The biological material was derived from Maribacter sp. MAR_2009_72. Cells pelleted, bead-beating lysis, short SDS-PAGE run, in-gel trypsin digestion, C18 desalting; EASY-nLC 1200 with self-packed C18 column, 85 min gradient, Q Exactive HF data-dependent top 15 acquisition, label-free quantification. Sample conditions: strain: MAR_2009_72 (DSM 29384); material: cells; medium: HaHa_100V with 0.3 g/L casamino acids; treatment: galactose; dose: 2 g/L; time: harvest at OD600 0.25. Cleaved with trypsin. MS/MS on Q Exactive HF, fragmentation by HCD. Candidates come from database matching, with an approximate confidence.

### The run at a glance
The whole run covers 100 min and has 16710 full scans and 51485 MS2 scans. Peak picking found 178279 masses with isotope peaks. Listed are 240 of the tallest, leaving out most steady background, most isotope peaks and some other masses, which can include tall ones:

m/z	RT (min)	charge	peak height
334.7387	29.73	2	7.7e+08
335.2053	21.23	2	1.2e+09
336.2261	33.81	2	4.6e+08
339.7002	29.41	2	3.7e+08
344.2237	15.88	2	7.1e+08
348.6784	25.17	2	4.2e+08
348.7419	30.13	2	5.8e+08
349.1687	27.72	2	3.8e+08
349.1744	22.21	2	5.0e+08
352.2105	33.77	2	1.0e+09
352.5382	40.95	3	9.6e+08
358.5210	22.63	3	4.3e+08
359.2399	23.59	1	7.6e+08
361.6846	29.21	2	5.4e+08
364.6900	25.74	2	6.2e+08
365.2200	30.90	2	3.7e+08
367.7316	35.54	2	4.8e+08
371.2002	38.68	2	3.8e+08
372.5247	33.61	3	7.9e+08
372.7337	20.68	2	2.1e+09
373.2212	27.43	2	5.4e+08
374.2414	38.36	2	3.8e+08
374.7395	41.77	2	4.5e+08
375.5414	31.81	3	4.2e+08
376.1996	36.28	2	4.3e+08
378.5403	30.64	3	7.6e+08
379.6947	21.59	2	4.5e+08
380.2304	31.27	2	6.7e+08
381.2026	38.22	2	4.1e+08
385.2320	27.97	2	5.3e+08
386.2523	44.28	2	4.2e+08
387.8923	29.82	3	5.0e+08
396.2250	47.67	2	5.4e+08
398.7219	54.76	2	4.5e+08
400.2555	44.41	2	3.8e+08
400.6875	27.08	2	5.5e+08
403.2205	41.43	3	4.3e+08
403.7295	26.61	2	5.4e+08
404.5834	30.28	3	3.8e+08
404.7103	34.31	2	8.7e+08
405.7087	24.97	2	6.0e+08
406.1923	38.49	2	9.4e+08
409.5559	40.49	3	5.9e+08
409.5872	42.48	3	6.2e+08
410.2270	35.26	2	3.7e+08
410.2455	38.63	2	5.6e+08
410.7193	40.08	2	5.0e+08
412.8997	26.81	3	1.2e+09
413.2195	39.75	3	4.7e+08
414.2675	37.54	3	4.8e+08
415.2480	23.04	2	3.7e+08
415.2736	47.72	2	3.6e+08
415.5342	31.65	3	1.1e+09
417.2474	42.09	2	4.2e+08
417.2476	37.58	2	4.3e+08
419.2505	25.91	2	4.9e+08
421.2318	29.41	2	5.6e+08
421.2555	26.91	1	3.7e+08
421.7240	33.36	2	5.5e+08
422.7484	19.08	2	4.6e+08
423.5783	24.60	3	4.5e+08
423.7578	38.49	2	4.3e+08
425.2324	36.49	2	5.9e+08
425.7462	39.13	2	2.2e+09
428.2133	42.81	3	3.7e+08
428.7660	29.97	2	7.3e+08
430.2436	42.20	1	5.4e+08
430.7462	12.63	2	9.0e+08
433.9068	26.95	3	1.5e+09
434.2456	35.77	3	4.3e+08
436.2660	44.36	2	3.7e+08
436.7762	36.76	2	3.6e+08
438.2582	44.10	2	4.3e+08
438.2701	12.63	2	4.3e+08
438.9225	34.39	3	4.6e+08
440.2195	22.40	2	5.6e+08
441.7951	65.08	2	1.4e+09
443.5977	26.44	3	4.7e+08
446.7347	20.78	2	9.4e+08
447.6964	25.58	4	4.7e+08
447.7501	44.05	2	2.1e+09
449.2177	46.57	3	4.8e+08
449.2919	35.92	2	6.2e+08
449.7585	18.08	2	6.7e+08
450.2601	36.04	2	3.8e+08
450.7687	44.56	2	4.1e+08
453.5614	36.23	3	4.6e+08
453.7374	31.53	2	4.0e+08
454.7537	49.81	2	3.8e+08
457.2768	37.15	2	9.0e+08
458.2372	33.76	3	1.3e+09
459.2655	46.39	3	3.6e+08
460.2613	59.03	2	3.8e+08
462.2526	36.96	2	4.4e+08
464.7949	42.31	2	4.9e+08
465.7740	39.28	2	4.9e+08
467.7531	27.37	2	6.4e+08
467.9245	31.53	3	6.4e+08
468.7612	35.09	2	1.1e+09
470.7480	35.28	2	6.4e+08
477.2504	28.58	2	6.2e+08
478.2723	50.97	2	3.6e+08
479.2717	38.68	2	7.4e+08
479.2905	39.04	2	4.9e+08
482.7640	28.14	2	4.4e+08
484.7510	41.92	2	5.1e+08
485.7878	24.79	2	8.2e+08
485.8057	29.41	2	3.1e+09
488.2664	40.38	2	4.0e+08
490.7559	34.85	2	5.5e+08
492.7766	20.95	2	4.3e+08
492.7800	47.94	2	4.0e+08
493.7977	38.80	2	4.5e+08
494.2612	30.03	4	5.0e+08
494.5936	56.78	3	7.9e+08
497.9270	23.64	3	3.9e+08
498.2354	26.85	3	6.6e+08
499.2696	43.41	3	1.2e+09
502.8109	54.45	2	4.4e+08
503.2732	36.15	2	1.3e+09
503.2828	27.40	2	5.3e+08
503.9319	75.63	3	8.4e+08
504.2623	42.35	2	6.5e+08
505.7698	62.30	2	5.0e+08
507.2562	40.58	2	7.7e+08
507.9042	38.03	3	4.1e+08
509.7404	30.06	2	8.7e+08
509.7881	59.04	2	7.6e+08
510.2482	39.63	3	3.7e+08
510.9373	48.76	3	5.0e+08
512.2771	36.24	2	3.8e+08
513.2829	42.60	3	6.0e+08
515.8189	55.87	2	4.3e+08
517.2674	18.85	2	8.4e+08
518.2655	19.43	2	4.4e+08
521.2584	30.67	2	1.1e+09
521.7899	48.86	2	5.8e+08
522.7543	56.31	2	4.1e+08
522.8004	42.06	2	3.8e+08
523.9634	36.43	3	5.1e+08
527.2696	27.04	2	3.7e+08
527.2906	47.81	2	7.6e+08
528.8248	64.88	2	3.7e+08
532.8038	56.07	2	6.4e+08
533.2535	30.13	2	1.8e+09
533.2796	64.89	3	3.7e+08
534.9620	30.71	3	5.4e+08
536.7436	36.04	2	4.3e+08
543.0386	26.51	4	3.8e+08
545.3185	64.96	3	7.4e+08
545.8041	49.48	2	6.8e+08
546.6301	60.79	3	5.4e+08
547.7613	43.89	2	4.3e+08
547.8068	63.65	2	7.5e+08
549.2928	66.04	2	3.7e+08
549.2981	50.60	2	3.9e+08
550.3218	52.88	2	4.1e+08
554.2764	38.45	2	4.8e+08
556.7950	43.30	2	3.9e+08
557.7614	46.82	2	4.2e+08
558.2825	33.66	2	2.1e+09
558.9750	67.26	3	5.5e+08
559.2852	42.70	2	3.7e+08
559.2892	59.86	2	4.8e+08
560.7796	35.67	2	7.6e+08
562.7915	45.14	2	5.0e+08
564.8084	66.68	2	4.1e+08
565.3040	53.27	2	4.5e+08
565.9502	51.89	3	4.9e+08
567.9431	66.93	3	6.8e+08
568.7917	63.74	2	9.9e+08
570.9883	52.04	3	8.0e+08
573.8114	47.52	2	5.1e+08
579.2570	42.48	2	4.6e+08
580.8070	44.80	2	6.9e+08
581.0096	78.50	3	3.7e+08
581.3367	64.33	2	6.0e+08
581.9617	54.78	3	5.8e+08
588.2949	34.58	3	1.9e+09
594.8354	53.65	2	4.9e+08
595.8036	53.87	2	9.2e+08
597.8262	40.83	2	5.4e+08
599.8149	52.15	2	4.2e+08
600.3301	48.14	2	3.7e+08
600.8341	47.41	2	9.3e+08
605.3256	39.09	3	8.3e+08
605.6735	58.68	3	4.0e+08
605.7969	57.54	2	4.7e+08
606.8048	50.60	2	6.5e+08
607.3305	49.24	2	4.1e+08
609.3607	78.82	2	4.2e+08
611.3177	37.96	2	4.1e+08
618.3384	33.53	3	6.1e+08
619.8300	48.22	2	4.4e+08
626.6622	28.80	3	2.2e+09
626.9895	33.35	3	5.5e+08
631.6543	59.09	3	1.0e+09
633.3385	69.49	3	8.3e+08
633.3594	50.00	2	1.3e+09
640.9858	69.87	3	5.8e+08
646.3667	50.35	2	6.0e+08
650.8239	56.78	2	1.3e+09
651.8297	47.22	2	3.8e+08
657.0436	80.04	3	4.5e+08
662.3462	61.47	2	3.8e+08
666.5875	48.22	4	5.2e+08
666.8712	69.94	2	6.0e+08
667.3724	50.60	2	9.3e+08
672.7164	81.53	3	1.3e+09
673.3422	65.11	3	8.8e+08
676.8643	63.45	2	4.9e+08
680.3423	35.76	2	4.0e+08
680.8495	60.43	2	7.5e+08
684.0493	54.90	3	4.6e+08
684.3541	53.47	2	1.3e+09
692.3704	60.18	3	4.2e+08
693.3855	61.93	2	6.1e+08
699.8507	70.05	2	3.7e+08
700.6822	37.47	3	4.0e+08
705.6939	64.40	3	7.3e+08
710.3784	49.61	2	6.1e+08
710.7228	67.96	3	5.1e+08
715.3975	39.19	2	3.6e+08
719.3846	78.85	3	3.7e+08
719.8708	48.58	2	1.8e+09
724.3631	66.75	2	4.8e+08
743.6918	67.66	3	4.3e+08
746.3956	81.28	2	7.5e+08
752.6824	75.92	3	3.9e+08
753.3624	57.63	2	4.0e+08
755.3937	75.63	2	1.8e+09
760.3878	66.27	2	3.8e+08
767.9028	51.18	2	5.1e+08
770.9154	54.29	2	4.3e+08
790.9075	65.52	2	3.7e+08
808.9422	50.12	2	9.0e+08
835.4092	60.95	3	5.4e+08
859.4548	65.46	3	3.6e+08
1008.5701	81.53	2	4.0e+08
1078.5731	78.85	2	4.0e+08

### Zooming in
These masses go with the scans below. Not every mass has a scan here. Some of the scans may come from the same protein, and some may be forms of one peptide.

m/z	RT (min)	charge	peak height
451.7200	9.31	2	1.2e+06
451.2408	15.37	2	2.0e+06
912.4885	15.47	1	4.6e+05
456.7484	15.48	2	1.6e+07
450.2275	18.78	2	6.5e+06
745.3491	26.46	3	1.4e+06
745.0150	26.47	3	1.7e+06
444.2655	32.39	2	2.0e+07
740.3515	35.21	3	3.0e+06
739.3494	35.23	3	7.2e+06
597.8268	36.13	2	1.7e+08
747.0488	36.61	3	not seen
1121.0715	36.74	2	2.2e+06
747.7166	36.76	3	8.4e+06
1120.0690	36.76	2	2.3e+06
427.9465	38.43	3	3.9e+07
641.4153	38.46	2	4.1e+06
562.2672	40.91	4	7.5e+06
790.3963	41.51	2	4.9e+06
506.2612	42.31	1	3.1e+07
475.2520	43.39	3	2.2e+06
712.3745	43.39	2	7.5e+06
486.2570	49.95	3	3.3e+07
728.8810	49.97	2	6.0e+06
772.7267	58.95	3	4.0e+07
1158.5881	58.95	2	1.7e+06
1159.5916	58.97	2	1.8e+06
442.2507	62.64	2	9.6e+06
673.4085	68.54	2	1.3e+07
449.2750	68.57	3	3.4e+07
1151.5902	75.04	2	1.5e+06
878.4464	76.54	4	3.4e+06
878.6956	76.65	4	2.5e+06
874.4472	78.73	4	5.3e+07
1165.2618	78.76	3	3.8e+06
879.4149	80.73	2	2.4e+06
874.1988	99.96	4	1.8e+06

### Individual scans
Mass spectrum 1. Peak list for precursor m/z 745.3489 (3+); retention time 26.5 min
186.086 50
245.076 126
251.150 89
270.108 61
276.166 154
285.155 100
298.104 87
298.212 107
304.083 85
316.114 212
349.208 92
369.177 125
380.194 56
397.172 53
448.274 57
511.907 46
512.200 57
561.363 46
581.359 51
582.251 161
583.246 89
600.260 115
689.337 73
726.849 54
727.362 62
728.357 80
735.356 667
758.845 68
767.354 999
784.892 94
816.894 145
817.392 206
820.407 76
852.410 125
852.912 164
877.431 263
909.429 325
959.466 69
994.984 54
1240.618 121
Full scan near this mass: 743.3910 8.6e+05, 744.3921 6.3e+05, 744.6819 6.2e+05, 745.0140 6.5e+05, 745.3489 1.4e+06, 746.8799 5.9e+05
Fragment ions:
767.354	y15++
735.356	y15-CH4SO++
909.429	y18++
877.431	y18-CH4SO++
316.114	b3
817.392	y16++ iso1
852.912	y17++ iso1
582.251	b6-H2O
276.166	y2
816.894	y16++
245.076	b2
852.410	y17++
600.260	b6
285.155	int AVN
784.892	y16-CH4SO++
298.104	b3-H2O
820.407	y17-CH4SO++
758.845	y15-NH3++
512.200	b5-NH3
397.172	b4-H2O
186.086	int NA
Call: EDAVNAVPSM(ox)GTPTGGNRGETR at M+2
Estimated confidence: 90%

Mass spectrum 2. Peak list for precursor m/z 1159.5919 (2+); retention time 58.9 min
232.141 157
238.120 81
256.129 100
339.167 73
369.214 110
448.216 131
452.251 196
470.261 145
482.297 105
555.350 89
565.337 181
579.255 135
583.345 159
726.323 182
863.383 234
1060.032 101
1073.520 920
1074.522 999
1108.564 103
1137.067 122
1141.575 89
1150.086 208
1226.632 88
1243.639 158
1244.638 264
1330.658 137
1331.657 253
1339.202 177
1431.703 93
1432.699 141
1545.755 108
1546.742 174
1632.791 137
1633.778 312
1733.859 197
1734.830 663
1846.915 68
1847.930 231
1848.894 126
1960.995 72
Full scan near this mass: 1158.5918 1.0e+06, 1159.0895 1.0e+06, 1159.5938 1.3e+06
Fragment ions:
1074.522	b11
1073.520	y9
1633.778	y15
1244.638	b13
1331.657	y12 iso1
863.383	y7
452.251	b5-H2O
726.323	y6
565.337	b6-H2O
1546.742	y14
583.345	b6
232.141	y2
470.261	b5
1432.699	y13 iso1
1330.658	y12
579.255	y5
448.216	y4
369.214	int PGTL
482.297	int PGTLI
1108.564	y21++
1060.032	y20++
256.129	b3
1431.703	y13
555.350	a6
1226.632	b13-H2O
238.120	b3-H2O
339.167	b4-H2O
1960.995	y18
Call: TPGTLITSN(deam)TSGIPIHFMSEGR at M+1
Estimated confidence: 85%

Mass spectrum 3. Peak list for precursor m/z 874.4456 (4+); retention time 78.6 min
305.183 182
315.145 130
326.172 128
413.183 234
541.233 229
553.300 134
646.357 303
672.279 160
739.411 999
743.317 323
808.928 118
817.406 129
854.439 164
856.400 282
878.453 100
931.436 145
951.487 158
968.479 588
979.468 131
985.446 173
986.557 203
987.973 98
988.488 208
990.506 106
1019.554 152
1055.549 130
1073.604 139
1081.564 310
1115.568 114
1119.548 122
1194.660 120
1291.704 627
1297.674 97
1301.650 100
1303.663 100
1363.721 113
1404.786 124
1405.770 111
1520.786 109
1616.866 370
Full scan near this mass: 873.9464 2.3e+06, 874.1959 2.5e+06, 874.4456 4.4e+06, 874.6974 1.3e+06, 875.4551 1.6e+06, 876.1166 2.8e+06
Fragment ions:
739.411	y7
1291.704	y12
968.479	y9
1616.866	y15
743.317	int PEWQMA
1081.564	y10
646.357	y12++
413.183	int PEW
305.183	y3
854.439	y8
672.279	int PEWQM
553.300	int PLIND
979.468	b16-NH3++
315.145	int WQ
326.172	b3
1404.786	y13
1194.660	y11
808.928	y15++
987.973	b16++
1297.674	y23++
Call: N(deam)IPEWQMAIEFQNKFPDLPLINDPSHITGK at M+1
Estimated confidence: 35%
Alternatives: NIPEWQMAIEFQNKFPDLPLINDPSHITGK at M+2, 30%; NIPEWQMAIEFQN(deam)KFPDLPLINDPSHITGK at M+1, 10%; NIPEWQ(deam)MAIEFQNKFPDLPLINDPSHITGK at M+1, 10%
A deamidated peptide is hard to tell from a heavier isotope of the unmodified one.

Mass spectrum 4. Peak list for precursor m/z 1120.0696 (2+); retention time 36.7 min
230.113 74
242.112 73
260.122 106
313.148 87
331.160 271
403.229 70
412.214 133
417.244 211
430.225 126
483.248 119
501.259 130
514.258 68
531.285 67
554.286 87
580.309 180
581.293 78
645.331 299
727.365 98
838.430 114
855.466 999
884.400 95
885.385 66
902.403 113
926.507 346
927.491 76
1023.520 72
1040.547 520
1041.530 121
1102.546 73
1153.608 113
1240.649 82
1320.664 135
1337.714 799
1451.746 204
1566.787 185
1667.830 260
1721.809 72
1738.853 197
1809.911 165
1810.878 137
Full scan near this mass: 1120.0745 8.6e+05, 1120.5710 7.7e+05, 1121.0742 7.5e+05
Fragment ions:
855.466	y7
1337.714	y12
1040.547	y9
926.507	y8
645.331	y5
331.160	b4
1667.830	y15
1451.746	y13
1738.853	y16
1566.787	y14
580.309	int PSINAP
1809.911	y17
412.214	b5-H2O
501.259	b6
430.225	b5
483.248	b6-H2O
838.430	y7-NH3
260.122	b3
884.400	b10-H2O
313.148	b4-H2O
554.286	b7-H2O
1240.649	y11
230.113	int SAA
242.112	b3-H2O
1023.520	y9-NH3
403.229	y3
514.258	y4-NH3
531.285	y4
885.385	b10-NH3
Call: TSAAVAATDNPSINAPINQQQK
Estimated confidence: 99%

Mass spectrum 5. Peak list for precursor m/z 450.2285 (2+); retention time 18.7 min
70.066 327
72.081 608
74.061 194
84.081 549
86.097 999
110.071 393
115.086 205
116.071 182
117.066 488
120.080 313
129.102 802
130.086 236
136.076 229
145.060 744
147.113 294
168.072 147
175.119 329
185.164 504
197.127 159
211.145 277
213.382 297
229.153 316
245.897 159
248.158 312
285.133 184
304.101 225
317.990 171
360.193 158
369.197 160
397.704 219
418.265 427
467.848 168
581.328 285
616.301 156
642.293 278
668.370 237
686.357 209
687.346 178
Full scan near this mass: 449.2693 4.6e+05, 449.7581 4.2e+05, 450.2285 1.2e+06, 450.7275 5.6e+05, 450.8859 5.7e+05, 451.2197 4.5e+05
Fragment ions:
86.097	Imm-L/I
129.102	y1-H2O
145.060	b2
84.081	Imm-K-NH3
117.066	a2
418.265	y4
248.158	y2
147.113	y1
581.328	y5
668.370	y6
130.086	y1-NH3
136.076	Imm-Y
397.704	y8-H2O++
74.061	Imm-T
369.197	y7-H2O++
Call: SGSSYGITK
Estimated confidence: 99%

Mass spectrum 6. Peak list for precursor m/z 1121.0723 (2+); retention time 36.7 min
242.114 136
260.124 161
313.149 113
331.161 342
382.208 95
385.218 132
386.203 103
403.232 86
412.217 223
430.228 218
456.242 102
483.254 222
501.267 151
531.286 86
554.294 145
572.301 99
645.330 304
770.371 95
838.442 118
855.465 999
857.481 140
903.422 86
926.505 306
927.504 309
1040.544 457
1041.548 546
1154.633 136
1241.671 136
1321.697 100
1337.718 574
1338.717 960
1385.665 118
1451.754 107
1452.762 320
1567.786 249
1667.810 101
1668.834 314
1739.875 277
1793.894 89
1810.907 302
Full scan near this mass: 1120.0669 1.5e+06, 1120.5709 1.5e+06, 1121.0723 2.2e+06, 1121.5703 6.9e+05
Fragment ions:
855.465	y7
1338.717	y12 iso1
1337.718	y12
1041.548	y9 iso1
1040.544	y9
331.161	b4
1452.762	y13
1668.834	y15
927.504	y8 iso1
926.505	y8
645.330	y5
1810.907	y17
1739.875	y16
1567.786	y14
412.217	b5-H2O
483.254	b6-H2O
430.228	b5
260.124	b3
501.267	b6
554.294	b7-H2O
242.114	b3-H2O
385.218	y3-H2O
1385.665	b15
838.442	y7-NH3
313.149	b4-H2O
386.203	y3-NH3
572.301	b7
770.371	b9-H2O
1793.894	y17-NH3
403.232	y3
903.422	b10
531.286	y4
Call: TSAAVAATDN(deam)PSINAPINQQQK at M+1
Estimated confidence: 80%
Alternatives: TSAAVAATDNPSINAPINQQQK at M+2, 5%
A deamidated peptide is hard to tell from a heavier isotope of the unmodified one.

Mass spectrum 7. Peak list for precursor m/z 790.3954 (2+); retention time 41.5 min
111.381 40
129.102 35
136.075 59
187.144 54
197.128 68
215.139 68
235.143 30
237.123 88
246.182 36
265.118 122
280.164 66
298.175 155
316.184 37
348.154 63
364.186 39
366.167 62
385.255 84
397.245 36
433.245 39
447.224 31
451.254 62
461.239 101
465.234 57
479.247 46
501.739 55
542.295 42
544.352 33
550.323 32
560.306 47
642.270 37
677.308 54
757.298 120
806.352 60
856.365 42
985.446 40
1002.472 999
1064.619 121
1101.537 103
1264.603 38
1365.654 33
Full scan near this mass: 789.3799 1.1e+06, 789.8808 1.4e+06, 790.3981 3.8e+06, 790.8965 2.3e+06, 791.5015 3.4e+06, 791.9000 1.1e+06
Fragment ions:
1002.472	y9
298.175	b3-H2O
265.118	int TY
1101.537	y10
461.239	b4-H2O
237.123	int TY-CO
197.128	b2-H2O
215.139	b2
348.154	int TTY-H2O
451.254	a4
366.167	int TTY
806.352	y7
136.075	Imm-Y
465.234	int TTYV
501.739	y9++
677.308	y6
187.144	a2
560.306	b5-H2O
479.247	b4
985.446	y9-NH3
364.186	int TYV
1264.603	y11
642.270	int PVENSD
316.184	b3
246.182	y2
129.102	y1-H2O
1365.654	y12
Call: LTTYVPVENSDDVK
Estimated confidence: 99%

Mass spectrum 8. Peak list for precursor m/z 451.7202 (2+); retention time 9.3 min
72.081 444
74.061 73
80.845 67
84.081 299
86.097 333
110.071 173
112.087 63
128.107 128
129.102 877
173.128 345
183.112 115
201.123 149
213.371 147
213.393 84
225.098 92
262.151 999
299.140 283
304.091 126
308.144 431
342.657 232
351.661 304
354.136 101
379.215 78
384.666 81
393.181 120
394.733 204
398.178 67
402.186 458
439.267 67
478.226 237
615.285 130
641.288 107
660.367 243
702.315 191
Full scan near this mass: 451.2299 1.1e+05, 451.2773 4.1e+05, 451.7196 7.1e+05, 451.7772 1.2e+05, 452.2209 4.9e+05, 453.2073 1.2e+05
Fragment ions:
262.151	y2
402.186	y7++
72.081	Imm-V
308.144	y5++
173.128	a2
351.661	y6++
299.140	y5-H2O++
478.226	y4
342.657	y6-H2O++
702.315	y6
110.071	Imm-H
201.123	b2
615.285	y5
393.181	y7-H2O++
183.112	b2-H2O
641.288	b6
225.098	int SH
74.061	Imm-T
112.087	Imm-R-NH3
Call: VTSHTDSR
Estimated confidence: 99%

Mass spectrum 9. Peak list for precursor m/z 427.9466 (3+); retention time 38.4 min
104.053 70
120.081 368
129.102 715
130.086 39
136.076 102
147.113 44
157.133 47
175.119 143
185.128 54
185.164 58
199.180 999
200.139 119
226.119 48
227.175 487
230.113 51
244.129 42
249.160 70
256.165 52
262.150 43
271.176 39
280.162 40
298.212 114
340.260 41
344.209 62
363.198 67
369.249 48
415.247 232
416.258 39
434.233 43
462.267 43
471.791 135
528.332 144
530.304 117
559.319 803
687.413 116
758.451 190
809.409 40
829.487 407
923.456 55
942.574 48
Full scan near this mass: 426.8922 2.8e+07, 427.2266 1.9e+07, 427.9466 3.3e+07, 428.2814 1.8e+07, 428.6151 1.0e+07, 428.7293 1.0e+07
Fragment ions:
199.180	a2
559.319	y5
227.175	b2
829.487	y8
415.247	y8++
758.451	y7
528.332	y10++
175.119	y1
471.791	y9++
200.139	int AK
687.413	y6
298.212	int LIA
344.209	y6++
185.128	int IA
256.165	int IAA
369.249	int LIAA
942.574	y9
157.133	int IA-CO
462.267	y4
262.150	y2
340.260	b3
280.162	y5++
271.176	int AAK
Call: IILIAAKPSISR
Estimated confidence: 99%

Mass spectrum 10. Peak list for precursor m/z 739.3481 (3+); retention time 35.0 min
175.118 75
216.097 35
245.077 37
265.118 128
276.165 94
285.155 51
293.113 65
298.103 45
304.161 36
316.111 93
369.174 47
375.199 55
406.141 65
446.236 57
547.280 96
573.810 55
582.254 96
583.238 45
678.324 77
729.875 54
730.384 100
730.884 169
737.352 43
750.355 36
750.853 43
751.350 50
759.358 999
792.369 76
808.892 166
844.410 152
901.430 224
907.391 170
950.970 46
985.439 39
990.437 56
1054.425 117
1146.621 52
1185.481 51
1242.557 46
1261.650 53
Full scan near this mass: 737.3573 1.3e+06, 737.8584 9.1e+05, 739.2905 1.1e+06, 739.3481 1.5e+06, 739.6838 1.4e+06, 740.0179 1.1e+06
Fragment ions:
759.358	y15++
901.430	y18++
808.892	y16++
844.410	y17++
582.254	b6-H2O
276.165	y2
316.111	b3
175.118	y1
285.155	int AVN
751.350	y15-NH3++ iso1
950.970	y19++
298.103	b3-H2O
583.238	b6-NH3
750.853	y15-NH3++
245.077	b2
750.355	y15-H2O++
216.097	int TGG
Call: EDAVNAVPSMGTPTGGNRGETR
Estimated confidence: 90%

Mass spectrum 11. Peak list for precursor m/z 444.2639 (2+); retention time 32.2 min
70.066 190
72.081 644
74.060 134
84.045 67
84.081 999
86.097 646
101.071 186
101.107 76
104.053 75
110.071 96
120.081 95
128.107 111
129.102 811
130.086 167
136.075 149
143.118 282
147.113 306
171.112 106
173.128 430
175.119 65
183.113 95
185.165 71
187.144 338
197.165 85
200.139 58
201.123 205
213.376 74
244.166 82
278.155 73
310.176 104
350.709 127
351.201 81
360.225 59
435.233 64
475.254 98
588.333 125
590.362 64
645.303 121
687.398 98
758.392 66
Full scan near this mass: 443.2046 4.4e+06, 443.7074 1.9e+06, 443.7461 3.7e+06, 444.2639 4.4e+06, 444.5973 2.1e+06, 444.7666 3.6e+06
Fragment ions:
84.081	Imm-K-NH3
129.102	y1-H2O
86.097	Imm-L/I
72.081	Imm-V
173.128	a2
147.113	y1
201.123	b2
130.086	y1-NH3
74.060	Imm-T
588.333	y6
475.254	y5
687.398	y7
183.113	b2-H2O
101.107	Imm-K
360.225	y4
200.139	y2-H2O
Call: VTVLDAAAK
Estimated confidence: 99%

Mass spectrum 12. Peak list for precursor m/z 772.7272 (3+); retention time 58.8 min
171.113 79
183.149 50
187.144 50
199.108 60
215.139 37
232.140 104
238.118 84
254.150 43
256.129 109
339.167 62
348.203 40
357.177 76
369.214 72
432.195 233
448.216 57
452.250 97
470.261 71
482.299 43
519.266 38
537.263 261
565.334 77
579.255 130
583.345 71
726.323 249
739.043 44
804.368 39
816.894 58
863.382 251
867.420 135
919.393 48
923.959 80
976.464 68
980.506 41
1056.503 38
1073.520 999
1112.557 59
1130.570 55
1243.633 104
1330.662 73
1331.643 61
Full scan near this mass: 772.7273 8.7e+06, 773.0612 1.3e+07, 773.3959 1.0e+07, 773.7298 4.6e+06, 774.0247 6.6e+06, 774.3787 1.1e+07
Fragment ions:
1073.520	y9
537.263	y9++
863.382	y7
726.323	y6
432.195	y7++
867.420	y16++
579.255	y5
256.129	b3
232.140	y2
452.250	b5-H2O
238.118	b3-H2O
923.959	y17++
171.113	a2
565.334	b6-H2O
357.177	b4
1330.662	y12
369.214	int PGTL
583.345	b6
470.261	b5
976.464	y8
339.167	b4-H2O
199.108	b2
1112.557	b12-H2O
816.894	y15++
448.216	y4
1130.570	b12
187.144	int TL-CO
739.043	y21+++
482.299	int PGTLI
980.506	y18++
348.203	int PIH
215.139	int TL
Call: TPGTLITSNTSGIPIHFMSEGR
Estimated confidence: 99%

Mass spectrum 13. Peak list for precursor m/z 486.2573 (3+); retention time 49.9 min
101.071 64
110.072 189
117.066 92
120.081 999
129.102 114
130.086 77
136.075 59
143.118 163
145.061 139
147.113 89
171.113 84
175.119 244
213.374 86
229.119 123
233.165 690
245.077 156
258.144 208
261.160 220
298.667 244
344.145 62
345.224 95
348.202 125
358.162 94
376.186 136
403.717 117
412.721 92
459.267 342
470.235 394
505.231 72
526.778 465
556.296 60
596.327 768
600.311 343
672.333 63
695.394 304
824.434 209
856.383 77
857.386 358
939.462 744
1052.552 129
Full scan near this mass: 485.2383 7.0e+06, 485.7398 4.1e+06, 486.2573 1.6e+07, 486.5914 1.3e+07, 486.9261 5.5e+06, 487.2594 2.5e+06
Fragment ions:
120.081	Imm-F
596.327	y5
939.462	y8
233.165	int IF-CO
526.778	y9++
470.235	y8++
600.311	y10++
459.267	y4
695.394	y6
175.119	y1
298.667	y5++
261.160	int IF
824.434	y7
258.144	b3
110.072	Imm-H
143.118	int GI-CO
245.077	int DE
145.061	b2
376.186	int FLD
1052.552	y9
348.202	y6++
229.119	int LD
403.717	y7-H2O++
345.224	y3
358.162	int LDE
117.066	a2
412.721	y7++
171.113	int GI
505.231	int FLDE
344.145	int DEV
Call: SGIFLDEVHNAVR
Estimated confidence: 99%

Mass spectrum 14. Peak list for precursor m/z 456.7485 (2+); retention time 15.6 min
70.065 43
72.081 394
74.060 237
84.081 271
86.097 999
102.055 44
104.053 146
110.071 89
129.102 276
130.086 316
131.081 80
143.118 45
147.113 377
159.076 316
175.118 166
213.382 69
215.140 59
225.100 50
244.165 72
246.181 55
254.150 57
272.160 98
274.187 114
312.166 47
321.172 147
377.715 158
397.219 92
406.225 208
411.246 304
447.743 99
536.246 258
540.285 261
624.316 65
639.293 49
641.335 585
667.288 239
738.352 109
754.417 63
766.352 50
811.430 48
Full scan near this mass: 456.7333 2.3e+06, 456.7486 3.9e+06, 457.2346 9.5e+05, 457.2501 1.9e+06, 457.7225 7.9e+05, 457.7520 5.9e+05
Fragment ions:
86.097	Imm-L/I
641.335	y5
72.081	Imm-V
159.076	b2
411.246	y3
540.285	y4
74.060	a1
406.225	y7++
175.118	y1
377.715	y6++
321.172	y5++
274.187	y2
447.743	parent-H2O++
272.160	b3
397.219	y7-H2O++
110.071	Imm-H
131.081	a2
244.165	a3
624.316	y5-NH3
754.417	y6
215.140	int LT
254.150	b3-H2O
811.430	y7
312.166	y5-H2O++
102.055	Imm-E
Call: TGLTEHVR
Estimated confidence: 99%

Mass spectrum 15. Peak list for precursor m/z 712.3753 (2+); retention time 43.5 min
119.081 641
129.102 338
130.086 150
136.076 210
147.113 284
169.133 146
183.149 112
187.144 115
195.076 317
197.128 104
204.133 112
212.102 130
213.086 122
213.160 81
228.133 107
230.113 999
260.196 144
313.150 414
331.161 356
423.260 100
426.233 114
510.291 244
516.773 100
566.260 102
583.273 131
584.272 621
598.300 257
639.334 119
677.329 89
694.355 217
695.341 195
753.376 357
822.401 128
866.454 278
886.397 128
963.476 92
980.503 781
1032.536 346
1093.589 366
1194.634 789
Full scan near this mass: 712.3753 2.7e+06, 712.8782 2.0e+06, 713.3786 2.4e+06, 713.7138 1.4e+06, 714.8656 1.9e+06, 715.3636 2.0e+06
Fragment ions:
230.113	b2
1194.634	y10
980.503	y8
313.150	b3-H2O
1093.589	y9
753.376	y6
331.161	b3
129.102	y1-H2O
147.113	y1
866.454	y7
510.291	y4
136.076	Imm-Y
130.086	y1-NH3
260.196	y2
212.102	b2-H2O
213.086	b2-NH3
639.334	y5
426.233	b4-H2O
228.133	int IN
423.260	y3
963.476	y8-NH3
Call: TQTINLNESYIK
Estimated confidence: 99%

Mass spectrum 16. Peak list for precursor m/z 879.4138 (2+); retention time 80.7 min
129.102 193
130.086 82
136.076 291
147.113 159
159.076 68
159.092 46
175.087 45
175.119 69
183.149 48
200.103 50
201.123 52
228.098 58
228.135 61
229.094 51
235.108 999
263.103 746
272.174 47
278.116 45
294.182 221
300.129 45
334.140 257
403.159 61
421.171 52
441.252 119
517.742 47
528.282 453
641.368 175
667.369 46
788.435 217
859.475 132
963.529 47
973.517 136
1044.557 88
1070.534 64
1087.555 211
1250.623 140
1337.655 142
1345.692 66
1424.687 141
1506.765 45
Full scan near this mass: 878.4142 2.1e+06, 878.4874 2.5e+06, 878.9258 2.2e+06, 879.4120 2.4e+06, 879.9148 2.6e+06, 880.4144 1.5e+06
Fragment ions:
235.108	a2
263.103	b2
528.282	y4
136.076	Imm-Y
334.140	b3
294.182	y2
788.435	y6
1087.555	y9
129.102	y1-H2O
641.368	y5
147.113	y1
1337.655	y11
1424.687	y12
1250.623	y10
973.517	y8
859.475	y7
441.252	y3
130.086	y1-NH3
159.076	int AS
1070.534	y9-NH3
403.159	b4-H2O
421.171	b4
201.123	int IS
229.094	int NN
278.116	int YN
300.129	int NNA
Call: DFASSYNNAFISFFK
Estimated confidence: 99%

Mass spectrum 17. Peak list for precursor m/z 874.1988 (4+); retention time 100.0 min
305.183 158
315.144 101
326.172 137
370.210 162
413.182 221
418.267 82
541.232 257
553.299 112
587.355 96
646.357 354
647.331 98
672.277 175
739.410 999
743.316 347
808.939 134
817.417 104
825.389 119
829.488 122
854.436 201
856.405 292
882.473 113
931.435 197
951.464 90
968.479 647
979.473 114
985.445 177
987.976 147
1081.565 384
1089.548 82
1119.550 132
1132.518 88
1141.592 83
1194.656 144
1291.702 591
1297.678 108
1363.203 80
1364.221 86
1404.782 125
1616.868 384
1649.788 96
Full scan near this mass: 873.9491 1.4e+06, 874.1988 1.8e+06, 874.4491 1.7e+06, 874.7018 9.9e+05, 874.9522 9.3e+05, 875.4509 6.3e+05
Fragment ions:
739.410	y7
968.479	y9
1291.702	y12
1081.565	y10
1616.868	y15
646.357	y12++
743.316	int PEWQMA
413.182	int PEW
854.436	y8
370.210	y7++
305.183	y3
1194.656	y11
326.172	int PDL
808.939	y15++
1404.782	y13
882.473	y16++
553.299	int PLIND
1297.678	y23++
315.144	int WQ
951.464	y9-NH3
418.267	y4
1363.203	y24++
Call: NIPEWQMAIEFQNKFPDLPLINDPSHITGK at M+1
Estimated confidence: 75%
Alternatives: N(deam)IPEWQMAIEFQNKFPDLPLINDPSHITGK, 10%

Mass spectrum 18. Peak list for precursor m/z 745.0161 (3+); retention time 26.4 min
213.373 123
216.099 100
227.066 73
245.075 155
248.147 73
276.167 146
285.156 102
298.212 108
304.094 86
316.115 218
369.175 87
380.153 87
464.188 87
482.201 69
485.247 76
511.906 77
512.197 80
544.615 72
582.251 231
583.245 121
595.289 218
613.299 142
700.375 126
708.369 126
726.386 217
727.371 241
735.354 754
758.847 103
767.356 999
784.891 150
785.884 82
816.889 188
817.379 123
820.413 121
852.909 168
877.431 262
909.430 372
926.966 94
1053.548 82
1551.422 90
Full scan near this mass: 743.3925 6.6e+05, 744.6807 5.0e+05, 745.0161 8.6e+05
Fragment ions:
767.356	y15++
735.354	y15-CH4SO++
909.430	y18++
877.431	y18-CH4SO++
582.251	b6-H2O
316.115	b3
816.889	y16++
245.075	b2
784.891	y16-CH4SO++
276.167	y2
758.847	y15-NH3++
285.156	int AVN
216.099	int TGG
512.197	b5-NH3
227.066	b2-H2O
Call: EDAVNAVPSM(ox)GTPTGGNRGETR at M+1
Estimated confidence: 90%

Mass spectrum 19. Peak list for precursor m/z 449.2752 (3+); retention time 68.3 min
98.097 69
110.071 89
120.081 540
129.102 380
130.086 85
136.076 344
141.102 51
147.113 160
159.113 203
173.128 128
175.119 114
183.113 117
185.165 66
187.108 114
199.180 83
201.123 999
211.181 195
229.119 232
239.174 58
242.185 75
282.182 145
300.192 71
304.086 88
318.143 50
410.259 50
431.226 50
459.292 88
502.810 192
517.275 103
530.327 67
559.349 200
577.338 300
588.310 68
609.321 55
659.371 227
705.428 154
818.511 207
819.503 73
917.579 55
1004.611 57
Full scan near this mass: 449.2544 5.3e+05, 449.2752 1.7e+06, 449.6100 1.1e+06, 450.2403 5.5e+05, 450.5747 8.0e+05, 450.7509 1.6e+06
Fragment ions:
201.123	a2
129.102	y1-H2O
136.076	Imm-Y
577.338	y5
229.119	b2
818.511	y7
159.113	y3++
559.349	y10++
502.810	y9++
147.113	y1
705.428	y6
187.108	int SV
459.292	y8++
130.086	y1-NH3
242.185	y2-H2O
300.192	y3-NH3
1004.611	y9
917.579	y8
318.143	int PYG
431.226	int PYGI
Call: DLLSVLKPYGIK
Estimated confidence: 99%

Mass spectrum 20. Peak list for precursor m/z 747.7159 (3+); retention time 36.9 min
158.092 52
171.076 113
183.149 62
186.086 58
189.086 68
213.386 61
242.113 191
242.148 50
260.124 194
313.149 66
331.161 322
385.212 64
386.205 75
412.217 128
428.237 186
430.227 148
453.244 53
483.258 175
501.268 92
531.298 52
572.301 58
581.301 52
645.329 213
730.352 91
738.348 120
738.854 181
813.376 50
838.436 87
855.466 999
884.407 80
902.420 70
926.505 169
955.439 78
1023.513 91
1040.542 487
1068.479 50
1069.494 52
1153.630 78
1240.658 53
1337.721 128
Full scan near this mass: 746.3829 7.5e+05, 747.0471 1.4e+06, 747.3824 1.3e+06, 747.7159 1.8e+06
Fragment ions:
855.466	y7
1040.542	y9
331.161	b4
645.329	y5
260.124	b3
242.113	b3-H2O
428.237	y7++
483.258	b6-H2O
926.505	y8
430.227	b5
412.217	b5-H2O
1337.721	y12
171.076	b2-H2O
501.268	b6
1023.513	y9-NH3
838.436	y7-NH3
884.407	b10-H2O
1153.630	y10
386.205	y3-NH3
902.420	b10
189.086	b2
313.149	b4-H2O
186.086	int NA
572.301	b7
1240.658	y11
453.244	int PINQ
581.301	int PINQQ
158.092	int NA-CO
531.298	y4
1069.494	b12-NH3
242.148	int AAV
1068.479	b12-H2O
Call: TSAAVAATDNPSINAPINQQQK at M+2
Estimated confidence: 99%

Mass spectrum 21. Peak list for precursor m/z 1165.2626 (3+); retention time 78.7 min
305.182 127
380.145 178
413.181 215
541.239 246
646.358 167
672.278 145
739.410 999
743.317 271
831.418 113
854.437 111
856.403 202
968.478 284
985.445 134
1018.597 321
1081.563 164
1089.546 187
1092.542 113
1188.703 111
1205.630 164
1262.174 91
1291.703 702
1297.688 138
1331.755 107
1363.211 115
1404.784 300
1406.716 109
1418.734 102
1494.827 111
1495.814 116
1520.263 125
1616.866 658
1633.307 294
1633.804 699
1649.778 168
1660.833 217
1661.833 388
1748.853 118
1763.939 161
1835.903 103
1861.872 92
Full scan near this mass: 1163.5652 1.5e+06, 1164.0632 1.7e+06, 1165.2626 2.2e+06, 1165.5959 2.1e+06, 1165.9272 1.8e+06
Fragment ions:
739.410	y7
1291.703	y12
1633.804	y28++ iso1
1616.866	y15
1404.784	y13
1633.307	y28++
968.478	y9
743.317	int PEWQMA
541.239	int PEWQ
413.181	int PEW
646.358	y12++
1081.563	y10
1205.630	y21++
1763.939	y16
672.278	int PEWQM
1297.688	y23++
305.182	y3
1520.263	y26++
1363.211	y24++
1092.542	b18-H2O++
854.437	y8
1418.734	y25-NH3++
1262.174	y22++
Call: NIPEWQMAIEFQNKFPDLPLINDPSHITGK at M+1
Estimated confidence: 95%

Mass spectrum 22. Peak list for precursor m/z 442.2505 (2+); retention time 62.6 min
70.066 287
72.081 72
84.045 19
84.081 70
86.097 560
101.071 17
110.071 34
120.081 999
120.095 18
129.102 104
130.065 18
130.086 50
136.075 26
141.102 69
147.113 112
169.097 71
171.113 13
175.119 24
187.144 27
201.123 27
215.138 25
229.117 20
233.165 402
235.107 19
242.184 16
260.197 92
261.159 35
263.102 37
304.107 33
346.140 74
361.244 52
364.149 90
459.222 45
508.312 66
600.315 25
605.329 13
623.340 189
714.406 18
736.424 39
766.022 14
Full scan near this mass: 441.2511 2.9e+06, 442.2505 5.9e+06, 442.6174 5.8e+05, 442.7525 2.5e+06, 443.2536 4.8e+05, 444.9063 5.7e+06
Fragment ions:
120.081	Imm-F
86.097	Imm-L/I
233.165	a2
623.340	y5
147.113	y1
129.102	y1-H2O
260.197	y2
364.149	int DFT
346.140	int DFT-H2O
84.081	Imm-K-NH3
508.312	y4
361.244	y3
130.086	y1-NH3
736.424	y6
263.102	int DF
261.159	b2
201.123	int LD-CO
187.144	int TL-CO
215.138	int TL
229.117	int LD
235.107	int DF-CO
242.184	y2-H2O
605.329	y5-H2O
Call: FLDFTLK
Estimated confidence: 99%

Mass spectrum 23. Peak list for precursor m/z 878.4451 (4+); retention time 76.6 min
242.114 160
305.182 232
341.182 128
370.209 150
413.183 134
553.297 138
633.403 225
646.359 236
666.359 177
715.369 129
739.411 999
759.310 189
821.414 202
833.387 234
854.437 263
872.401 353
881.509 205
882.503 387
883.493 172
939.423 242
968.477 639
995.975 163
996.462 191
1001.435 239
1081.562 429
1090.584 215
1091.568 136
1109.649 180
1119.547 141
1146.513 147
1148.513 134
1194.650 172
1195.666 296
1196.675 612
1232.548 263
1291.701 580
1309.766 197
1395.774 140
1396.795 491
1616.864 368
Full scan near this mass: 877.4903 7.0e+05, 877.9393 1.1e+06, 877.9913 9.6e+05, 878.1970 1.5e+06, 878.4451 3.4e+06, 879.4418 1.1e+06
Fragment ions:
739.411	y7
968.477	y9
1291.701	y12
1081.562	y10
1616.864	y15
854.437	y8
646.359	y12++
305.182	y3
759.310	int PEWQM(ox)A
1194.650	y11
370.209	y7++
553.297	int PLIND
413.183	int PEW
Call: NIPEWQM(ox)AIEFQNKFPDLPLINDPSHITGK at M+2
Estimated confidence: 55%
Alternatives: NIPEWQM(ox)AIEFQN(deam)KFPDLPLINDPSHITGK at M+1, 15%; N(deam)IPEWQM(ox)AIEFQNKFPDLPLINDPSHITGK at M+1, 10%
A deamidated peptide is hard to tell from a heavier isotope of the unmodified one.

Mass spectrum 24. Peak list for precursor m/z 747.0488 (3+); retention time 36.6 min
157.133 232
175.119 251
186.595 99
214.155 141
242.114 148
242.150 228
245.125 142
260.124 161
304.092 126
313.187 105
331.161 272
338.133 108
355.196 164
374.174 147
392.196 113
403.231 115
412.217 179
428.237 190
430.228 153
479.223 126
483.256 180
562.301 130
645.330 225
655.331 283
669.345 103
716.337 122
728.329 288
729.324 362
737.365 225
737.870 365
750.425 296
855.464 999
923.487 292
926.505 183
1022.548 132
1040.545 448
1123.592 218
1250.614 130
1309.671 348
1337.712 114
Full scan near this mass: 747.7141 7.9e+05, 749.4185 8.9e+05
Same neutral mass as scan 4, in a different charge state and at about the same time. The peaks in common include scan 4's b4, b5, y3, y5, y7, y8, y9 and y12.
Fragment ions:
855.464	y7
1040.545	y9
655.331	b8-H2O
331.161	b4
242.150	int AAV
645.330	y5
428.237	y7++
926.505	y8
483.256	b6-H2O
412.217	b5-H2O
260.124	b3
430.228	b5
242.114	b3-H2O
403.231	y3
1337.712	y12
313.187	int AAVA
Call: TSAAVAATDNPSINAPINQQQK
Estimated confidence: 90%

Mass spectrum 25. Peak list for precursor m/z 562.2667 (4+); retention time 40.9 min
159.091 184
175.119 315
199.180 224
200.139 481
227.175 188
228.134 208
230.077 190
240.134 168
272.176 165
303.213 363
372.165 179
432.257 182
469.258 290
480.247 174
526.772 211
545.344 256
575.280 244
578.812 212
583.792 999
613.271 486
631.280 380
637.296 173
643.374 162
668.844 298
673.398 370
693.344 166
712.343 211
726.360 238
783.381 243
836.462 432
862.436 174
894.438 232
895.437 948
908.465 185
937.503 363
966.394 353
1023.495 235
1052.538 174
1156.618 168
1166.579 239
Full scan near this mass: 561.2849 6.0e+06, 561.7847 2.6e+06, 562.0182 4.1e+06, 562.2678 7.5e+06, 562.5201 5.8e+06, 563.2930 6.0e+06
Fragment ions:
583.792	y9++
613.271	b6-H2O
200.139	int LN-CO
836.462	y6
631.280	b6
673.398	y5
303.213	y2
937.503	y7
966.394	b9
175.119	y1
668.844	y11++
469.258	y7++
545.344	y4
575.280	y9-NH3++
1166.579	y9
726.360	y12++
526.772	y8++
228.134	int LN
230.077	int ND
432.257	y3
372.165	b3
1052.538	y8
Call: SFHTSAYDGLNDTYQLEKR at M+1
Estimated confidence: 99%

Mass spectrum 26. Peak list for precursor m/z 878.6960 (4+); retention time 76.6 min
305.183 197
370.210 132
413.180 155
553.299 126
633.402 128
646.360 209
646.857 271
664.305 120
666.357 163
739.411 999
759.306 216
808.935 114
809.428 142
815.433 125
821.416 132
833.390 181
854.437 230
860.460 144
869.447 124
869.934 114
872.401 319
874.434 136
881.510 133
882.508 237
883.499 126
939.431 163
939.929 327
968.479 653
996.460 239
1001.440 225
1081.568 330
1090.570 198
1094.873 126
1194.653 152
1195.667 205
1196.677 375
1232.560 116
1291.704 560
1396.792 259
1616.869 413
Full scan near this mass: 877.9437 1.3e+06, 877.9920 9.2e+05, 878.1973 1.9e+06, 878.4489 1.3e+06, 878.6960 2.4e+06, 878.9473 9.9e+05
Fragment ions:
739.411	y7
968.479	y9
1291.704	y12
1616.869	y15
1081.568	y10
646.857	y12++ iso1
854.437	y8
646.360	y12++
305.183	y3
413.180	int PEW
1194.653	y11
370.210	y7++
553.299	int PLIND
808.935	y15++
Call: NIPEWQM(ox)AIEFQNKFPDLPLINDPSHITGK at M+3
Estimated confidence: 65%
Alternatives: NIPEWQM(ox)AIEFQN(deam)KFPDLPLINDPSHITGK at M+2, 10%; N(deam)IPEWQM(ox)AIEFQNKFPDLPLINDPSHITGK at M+2, 5%
A deamidated peptide is hard to tell from a heavier isotope of the unmodified one.

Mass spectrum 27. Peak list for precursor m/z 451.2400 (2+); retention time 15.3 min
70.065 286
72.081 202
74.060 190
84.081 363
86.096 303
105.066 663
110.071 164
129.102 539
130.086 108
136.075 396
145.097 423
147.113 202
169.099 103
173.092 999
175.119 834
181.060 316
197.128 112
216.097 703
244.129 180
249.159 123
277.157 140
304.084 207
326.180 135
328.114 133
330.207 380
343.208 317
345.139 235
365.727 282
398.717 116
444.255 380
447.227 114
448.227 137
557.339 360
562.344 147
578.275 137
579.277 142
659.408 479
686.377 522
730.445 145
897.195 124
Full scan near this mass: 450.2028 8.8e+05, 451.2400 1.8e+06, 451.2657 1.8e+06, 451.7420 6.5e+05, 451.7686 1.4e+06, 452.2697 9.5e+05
Fragment ions:
175.119	y1
216.097	b2
686.377	y6
444.255	y4
557.339	y5
343.208	y3
86.096	Imm-L/I
70.065	Imm-P
345.139	b3
74.060	Imm-T
326.180	y3-NH3
328.114	b3-NH3
398.717	y7-H2O++
Call: SQEITPAR
Estimated confidence: 99%

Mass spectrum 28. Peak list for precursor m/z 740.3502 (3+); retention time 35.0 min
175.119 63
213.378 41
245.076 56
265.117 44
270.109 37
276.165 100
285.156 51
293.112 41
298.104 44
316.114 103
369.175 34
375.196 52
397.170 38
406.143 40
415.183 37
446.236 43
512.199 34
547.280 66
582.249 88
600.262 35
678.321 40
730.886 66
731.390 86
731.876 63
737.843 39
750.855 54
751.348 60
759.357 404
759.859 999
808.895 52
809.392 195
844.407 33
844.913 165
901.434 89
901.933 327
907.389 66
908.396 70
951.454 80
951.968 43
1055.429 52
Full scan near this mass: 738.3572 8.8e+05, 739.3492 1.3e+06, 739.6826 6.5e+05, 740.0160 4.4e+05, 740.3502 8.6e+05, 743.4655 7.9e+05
Fragment ions:
759.859	y15++
901.933	y18++
809.392	y16++
844.913	y17++
316.114	b3
276.165	y2
582.249	b6-H2O
951.454	y19++
175.119	y1
751.348	y15-NH3++
245.076	b2
750.855	y15-H2O++
285.156	int AVN
298.104	b3-H2O
397.170	b4-H2O
415.183	b4
600.262	b6
512.199	b5-NH3
Call: EDAVNAVPSMGTPTGGN(deam)RGETR at M+2
Estimated confidence: 80%
Alternatives: EDAVNAVPSMGTPTGGNRGETR at M+3, 10%
A deamidated peptide is hard to tell from a heavier isotope of the unmodified one.

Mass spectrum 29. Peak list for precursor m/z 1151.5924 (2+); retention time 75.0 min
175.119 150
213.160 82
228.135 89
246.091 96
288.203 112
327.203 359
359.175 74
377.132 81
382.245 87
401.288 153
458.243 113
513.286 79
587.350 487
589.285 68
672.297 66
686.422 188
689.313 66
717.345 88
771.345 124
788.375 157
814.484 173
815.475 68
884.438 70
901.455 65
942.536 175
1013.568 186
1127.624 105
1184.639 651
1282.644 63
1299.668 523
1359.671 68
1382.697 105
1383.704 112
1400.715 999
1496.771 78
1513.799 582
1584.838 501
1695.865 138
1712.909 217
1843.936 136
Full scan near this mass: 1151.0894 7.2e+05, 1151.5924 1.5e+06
Fragment ions:
587.350	y5
327.203	b3
686.422	y6
401.288	y3
175.119	y1
458.243	b4
288.203	y2
213.160	b2
359.175	int LNM
Call: VLNMM(ox)QALTDGNAQLVGEILR
Estimated confidence: 85%

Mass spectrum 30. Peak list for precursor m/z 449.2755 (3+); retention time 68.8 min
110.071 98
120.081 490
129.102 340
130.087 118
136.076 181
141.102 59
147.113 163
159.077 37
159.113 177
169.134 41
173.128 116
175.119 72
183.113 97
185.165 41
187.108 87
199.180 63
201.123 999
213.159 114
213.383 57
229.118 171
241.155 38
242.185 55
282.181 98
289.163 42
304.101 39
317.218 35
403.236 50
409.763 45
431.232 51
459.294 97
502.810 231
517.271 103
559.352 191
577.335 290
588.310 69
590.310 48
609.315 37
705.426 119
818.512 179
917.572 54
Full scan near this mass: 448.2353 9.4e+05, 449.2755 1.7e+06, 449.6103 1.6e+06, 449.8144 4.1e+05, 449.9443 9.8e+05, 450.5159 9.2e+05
Same precursor as scan 19. Recurring here: scan 19's y3++, y5, y6, y7, y8, y8++, y9++ and y10++.
Fragment ions:
201.123	a2
129.102	y1-H2O
577.335	y5
502.810	y9++
559.352	y10++
136.076	Imm-Y
818.512	y7
159.113	y3++
229.118	b2
147.113	y1
705.426	y6
130.087	y1-NH3
213.159	int VL
459.294	y8++
187.108	int SV
242.185	y2-H2O
917.572	y8
409.763	y7++
185.165	int VL-CO
317.218	y3
Call: DLLSVLKPYGIK
Estimated confidence: 99%

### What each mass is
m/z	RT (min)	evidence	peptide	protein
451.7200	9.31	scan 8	VTSHTDSR	-
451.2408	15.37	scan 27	SQEITPAR	ddl
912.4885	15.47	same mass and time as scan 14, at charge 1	TGLTEHVR	-
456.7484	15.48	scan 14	TGLTEHVR	-
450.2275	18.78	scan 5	SGSSYGITK	ddl
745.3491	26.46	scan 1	EDAVNAVPSM(ox)GTPTGGNRGETR at M+2	-
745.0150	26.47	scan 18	EDAVNAVPSM(ox)GTPTGGNRGETR at M+1	-
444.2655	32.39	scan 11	VTVLDAAAK	-
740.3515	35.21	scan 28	EDAVNAVPSMGTPTGGN(deam)RGETR at M+2 (uncertain)	-
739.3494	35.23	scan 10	EDAVNAVPSMGTPTGGNRGETR	-
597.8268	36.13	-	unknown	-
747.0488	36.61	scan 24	TSAAVAATDNPSINAPINQQQK	-
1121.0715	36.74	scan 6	TSAAVAATDN(deam)PSINAPINQQQK at M+1 (uncertain)	-
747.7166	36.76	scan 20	TSAAVAATDNPSINAPINQQQK at M+2	-
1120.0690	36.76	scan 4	TSAAVAATDNPSINAPINQQQK	-
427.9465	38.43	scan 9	IILIAAKPSISR	-
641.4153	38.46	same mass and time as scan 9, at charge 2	IILIAAKPSISR	-
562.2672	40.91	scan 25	SFHTSAYDGLNDTYQLEKR at M+1	-
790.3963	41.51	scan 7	LTTYVPVENSDDVK	-
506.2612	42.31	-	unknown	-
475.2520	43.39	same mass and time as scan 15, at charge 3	TQTINLNESYIK	-
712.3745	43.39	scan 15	TQTINLNESYIK	-
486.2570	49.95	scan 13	SGIFLDEVHNAVR	-
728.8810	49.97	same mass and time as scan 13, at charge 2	SGIFLDEVHNAVR	-
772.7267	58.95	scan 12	TPGTLITSNTSGIPIHFMSEGR	-
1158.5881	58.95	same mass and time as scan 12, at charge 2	TPGTLITSNTSGIPIHFMSEGR	-
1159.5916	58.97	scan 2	TPGTLITSN(deam)TSGIPIHFMSEGR at M+1	-
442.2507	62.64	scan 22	FLDFTLK	-
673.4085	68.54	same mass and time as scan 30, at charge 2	DLLSVLKPYGIK	ddl
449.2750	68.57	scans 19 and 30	DLLSVLKPYGIK	ddl
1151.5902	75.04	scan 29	VLNMM(ox)QALTDGNAQLVGEILR	-
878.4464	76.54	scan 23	NIPEWQM(ox)AIEFQNKFPDLPLINDPSHITGK at M+2 (uncertain)	-
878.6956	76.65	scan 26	NIPEWQM(ox)AIEFQNKFPDLPLINDPSHITGK at M+3 (uncertain)	-
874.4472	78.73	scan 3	N(deam)IPEWQMAIEFQNKFPDLPLINDPSHITGK at M+1 (uncertain)	-
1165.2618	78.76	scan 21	NIPEWQMAIEFQNKFPDLPLINDPSHITGK at M+1	-
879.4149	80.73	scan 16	DFASSYNNAFISFFK	-
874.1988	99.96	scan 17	NIPEWQMAIEFQNKFPDLPLINDPSHITGK at M+1 (modification uncertain)	-

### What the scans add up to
- Scans 5, 19, 27 and 30: 3 peptides of D-alanine--D-alanine ligase (ddl, A0ABY0U495, Maribacter dokdonensis). These scans cover residues 119-130, 163-171 and 239-246 of its 324 residues.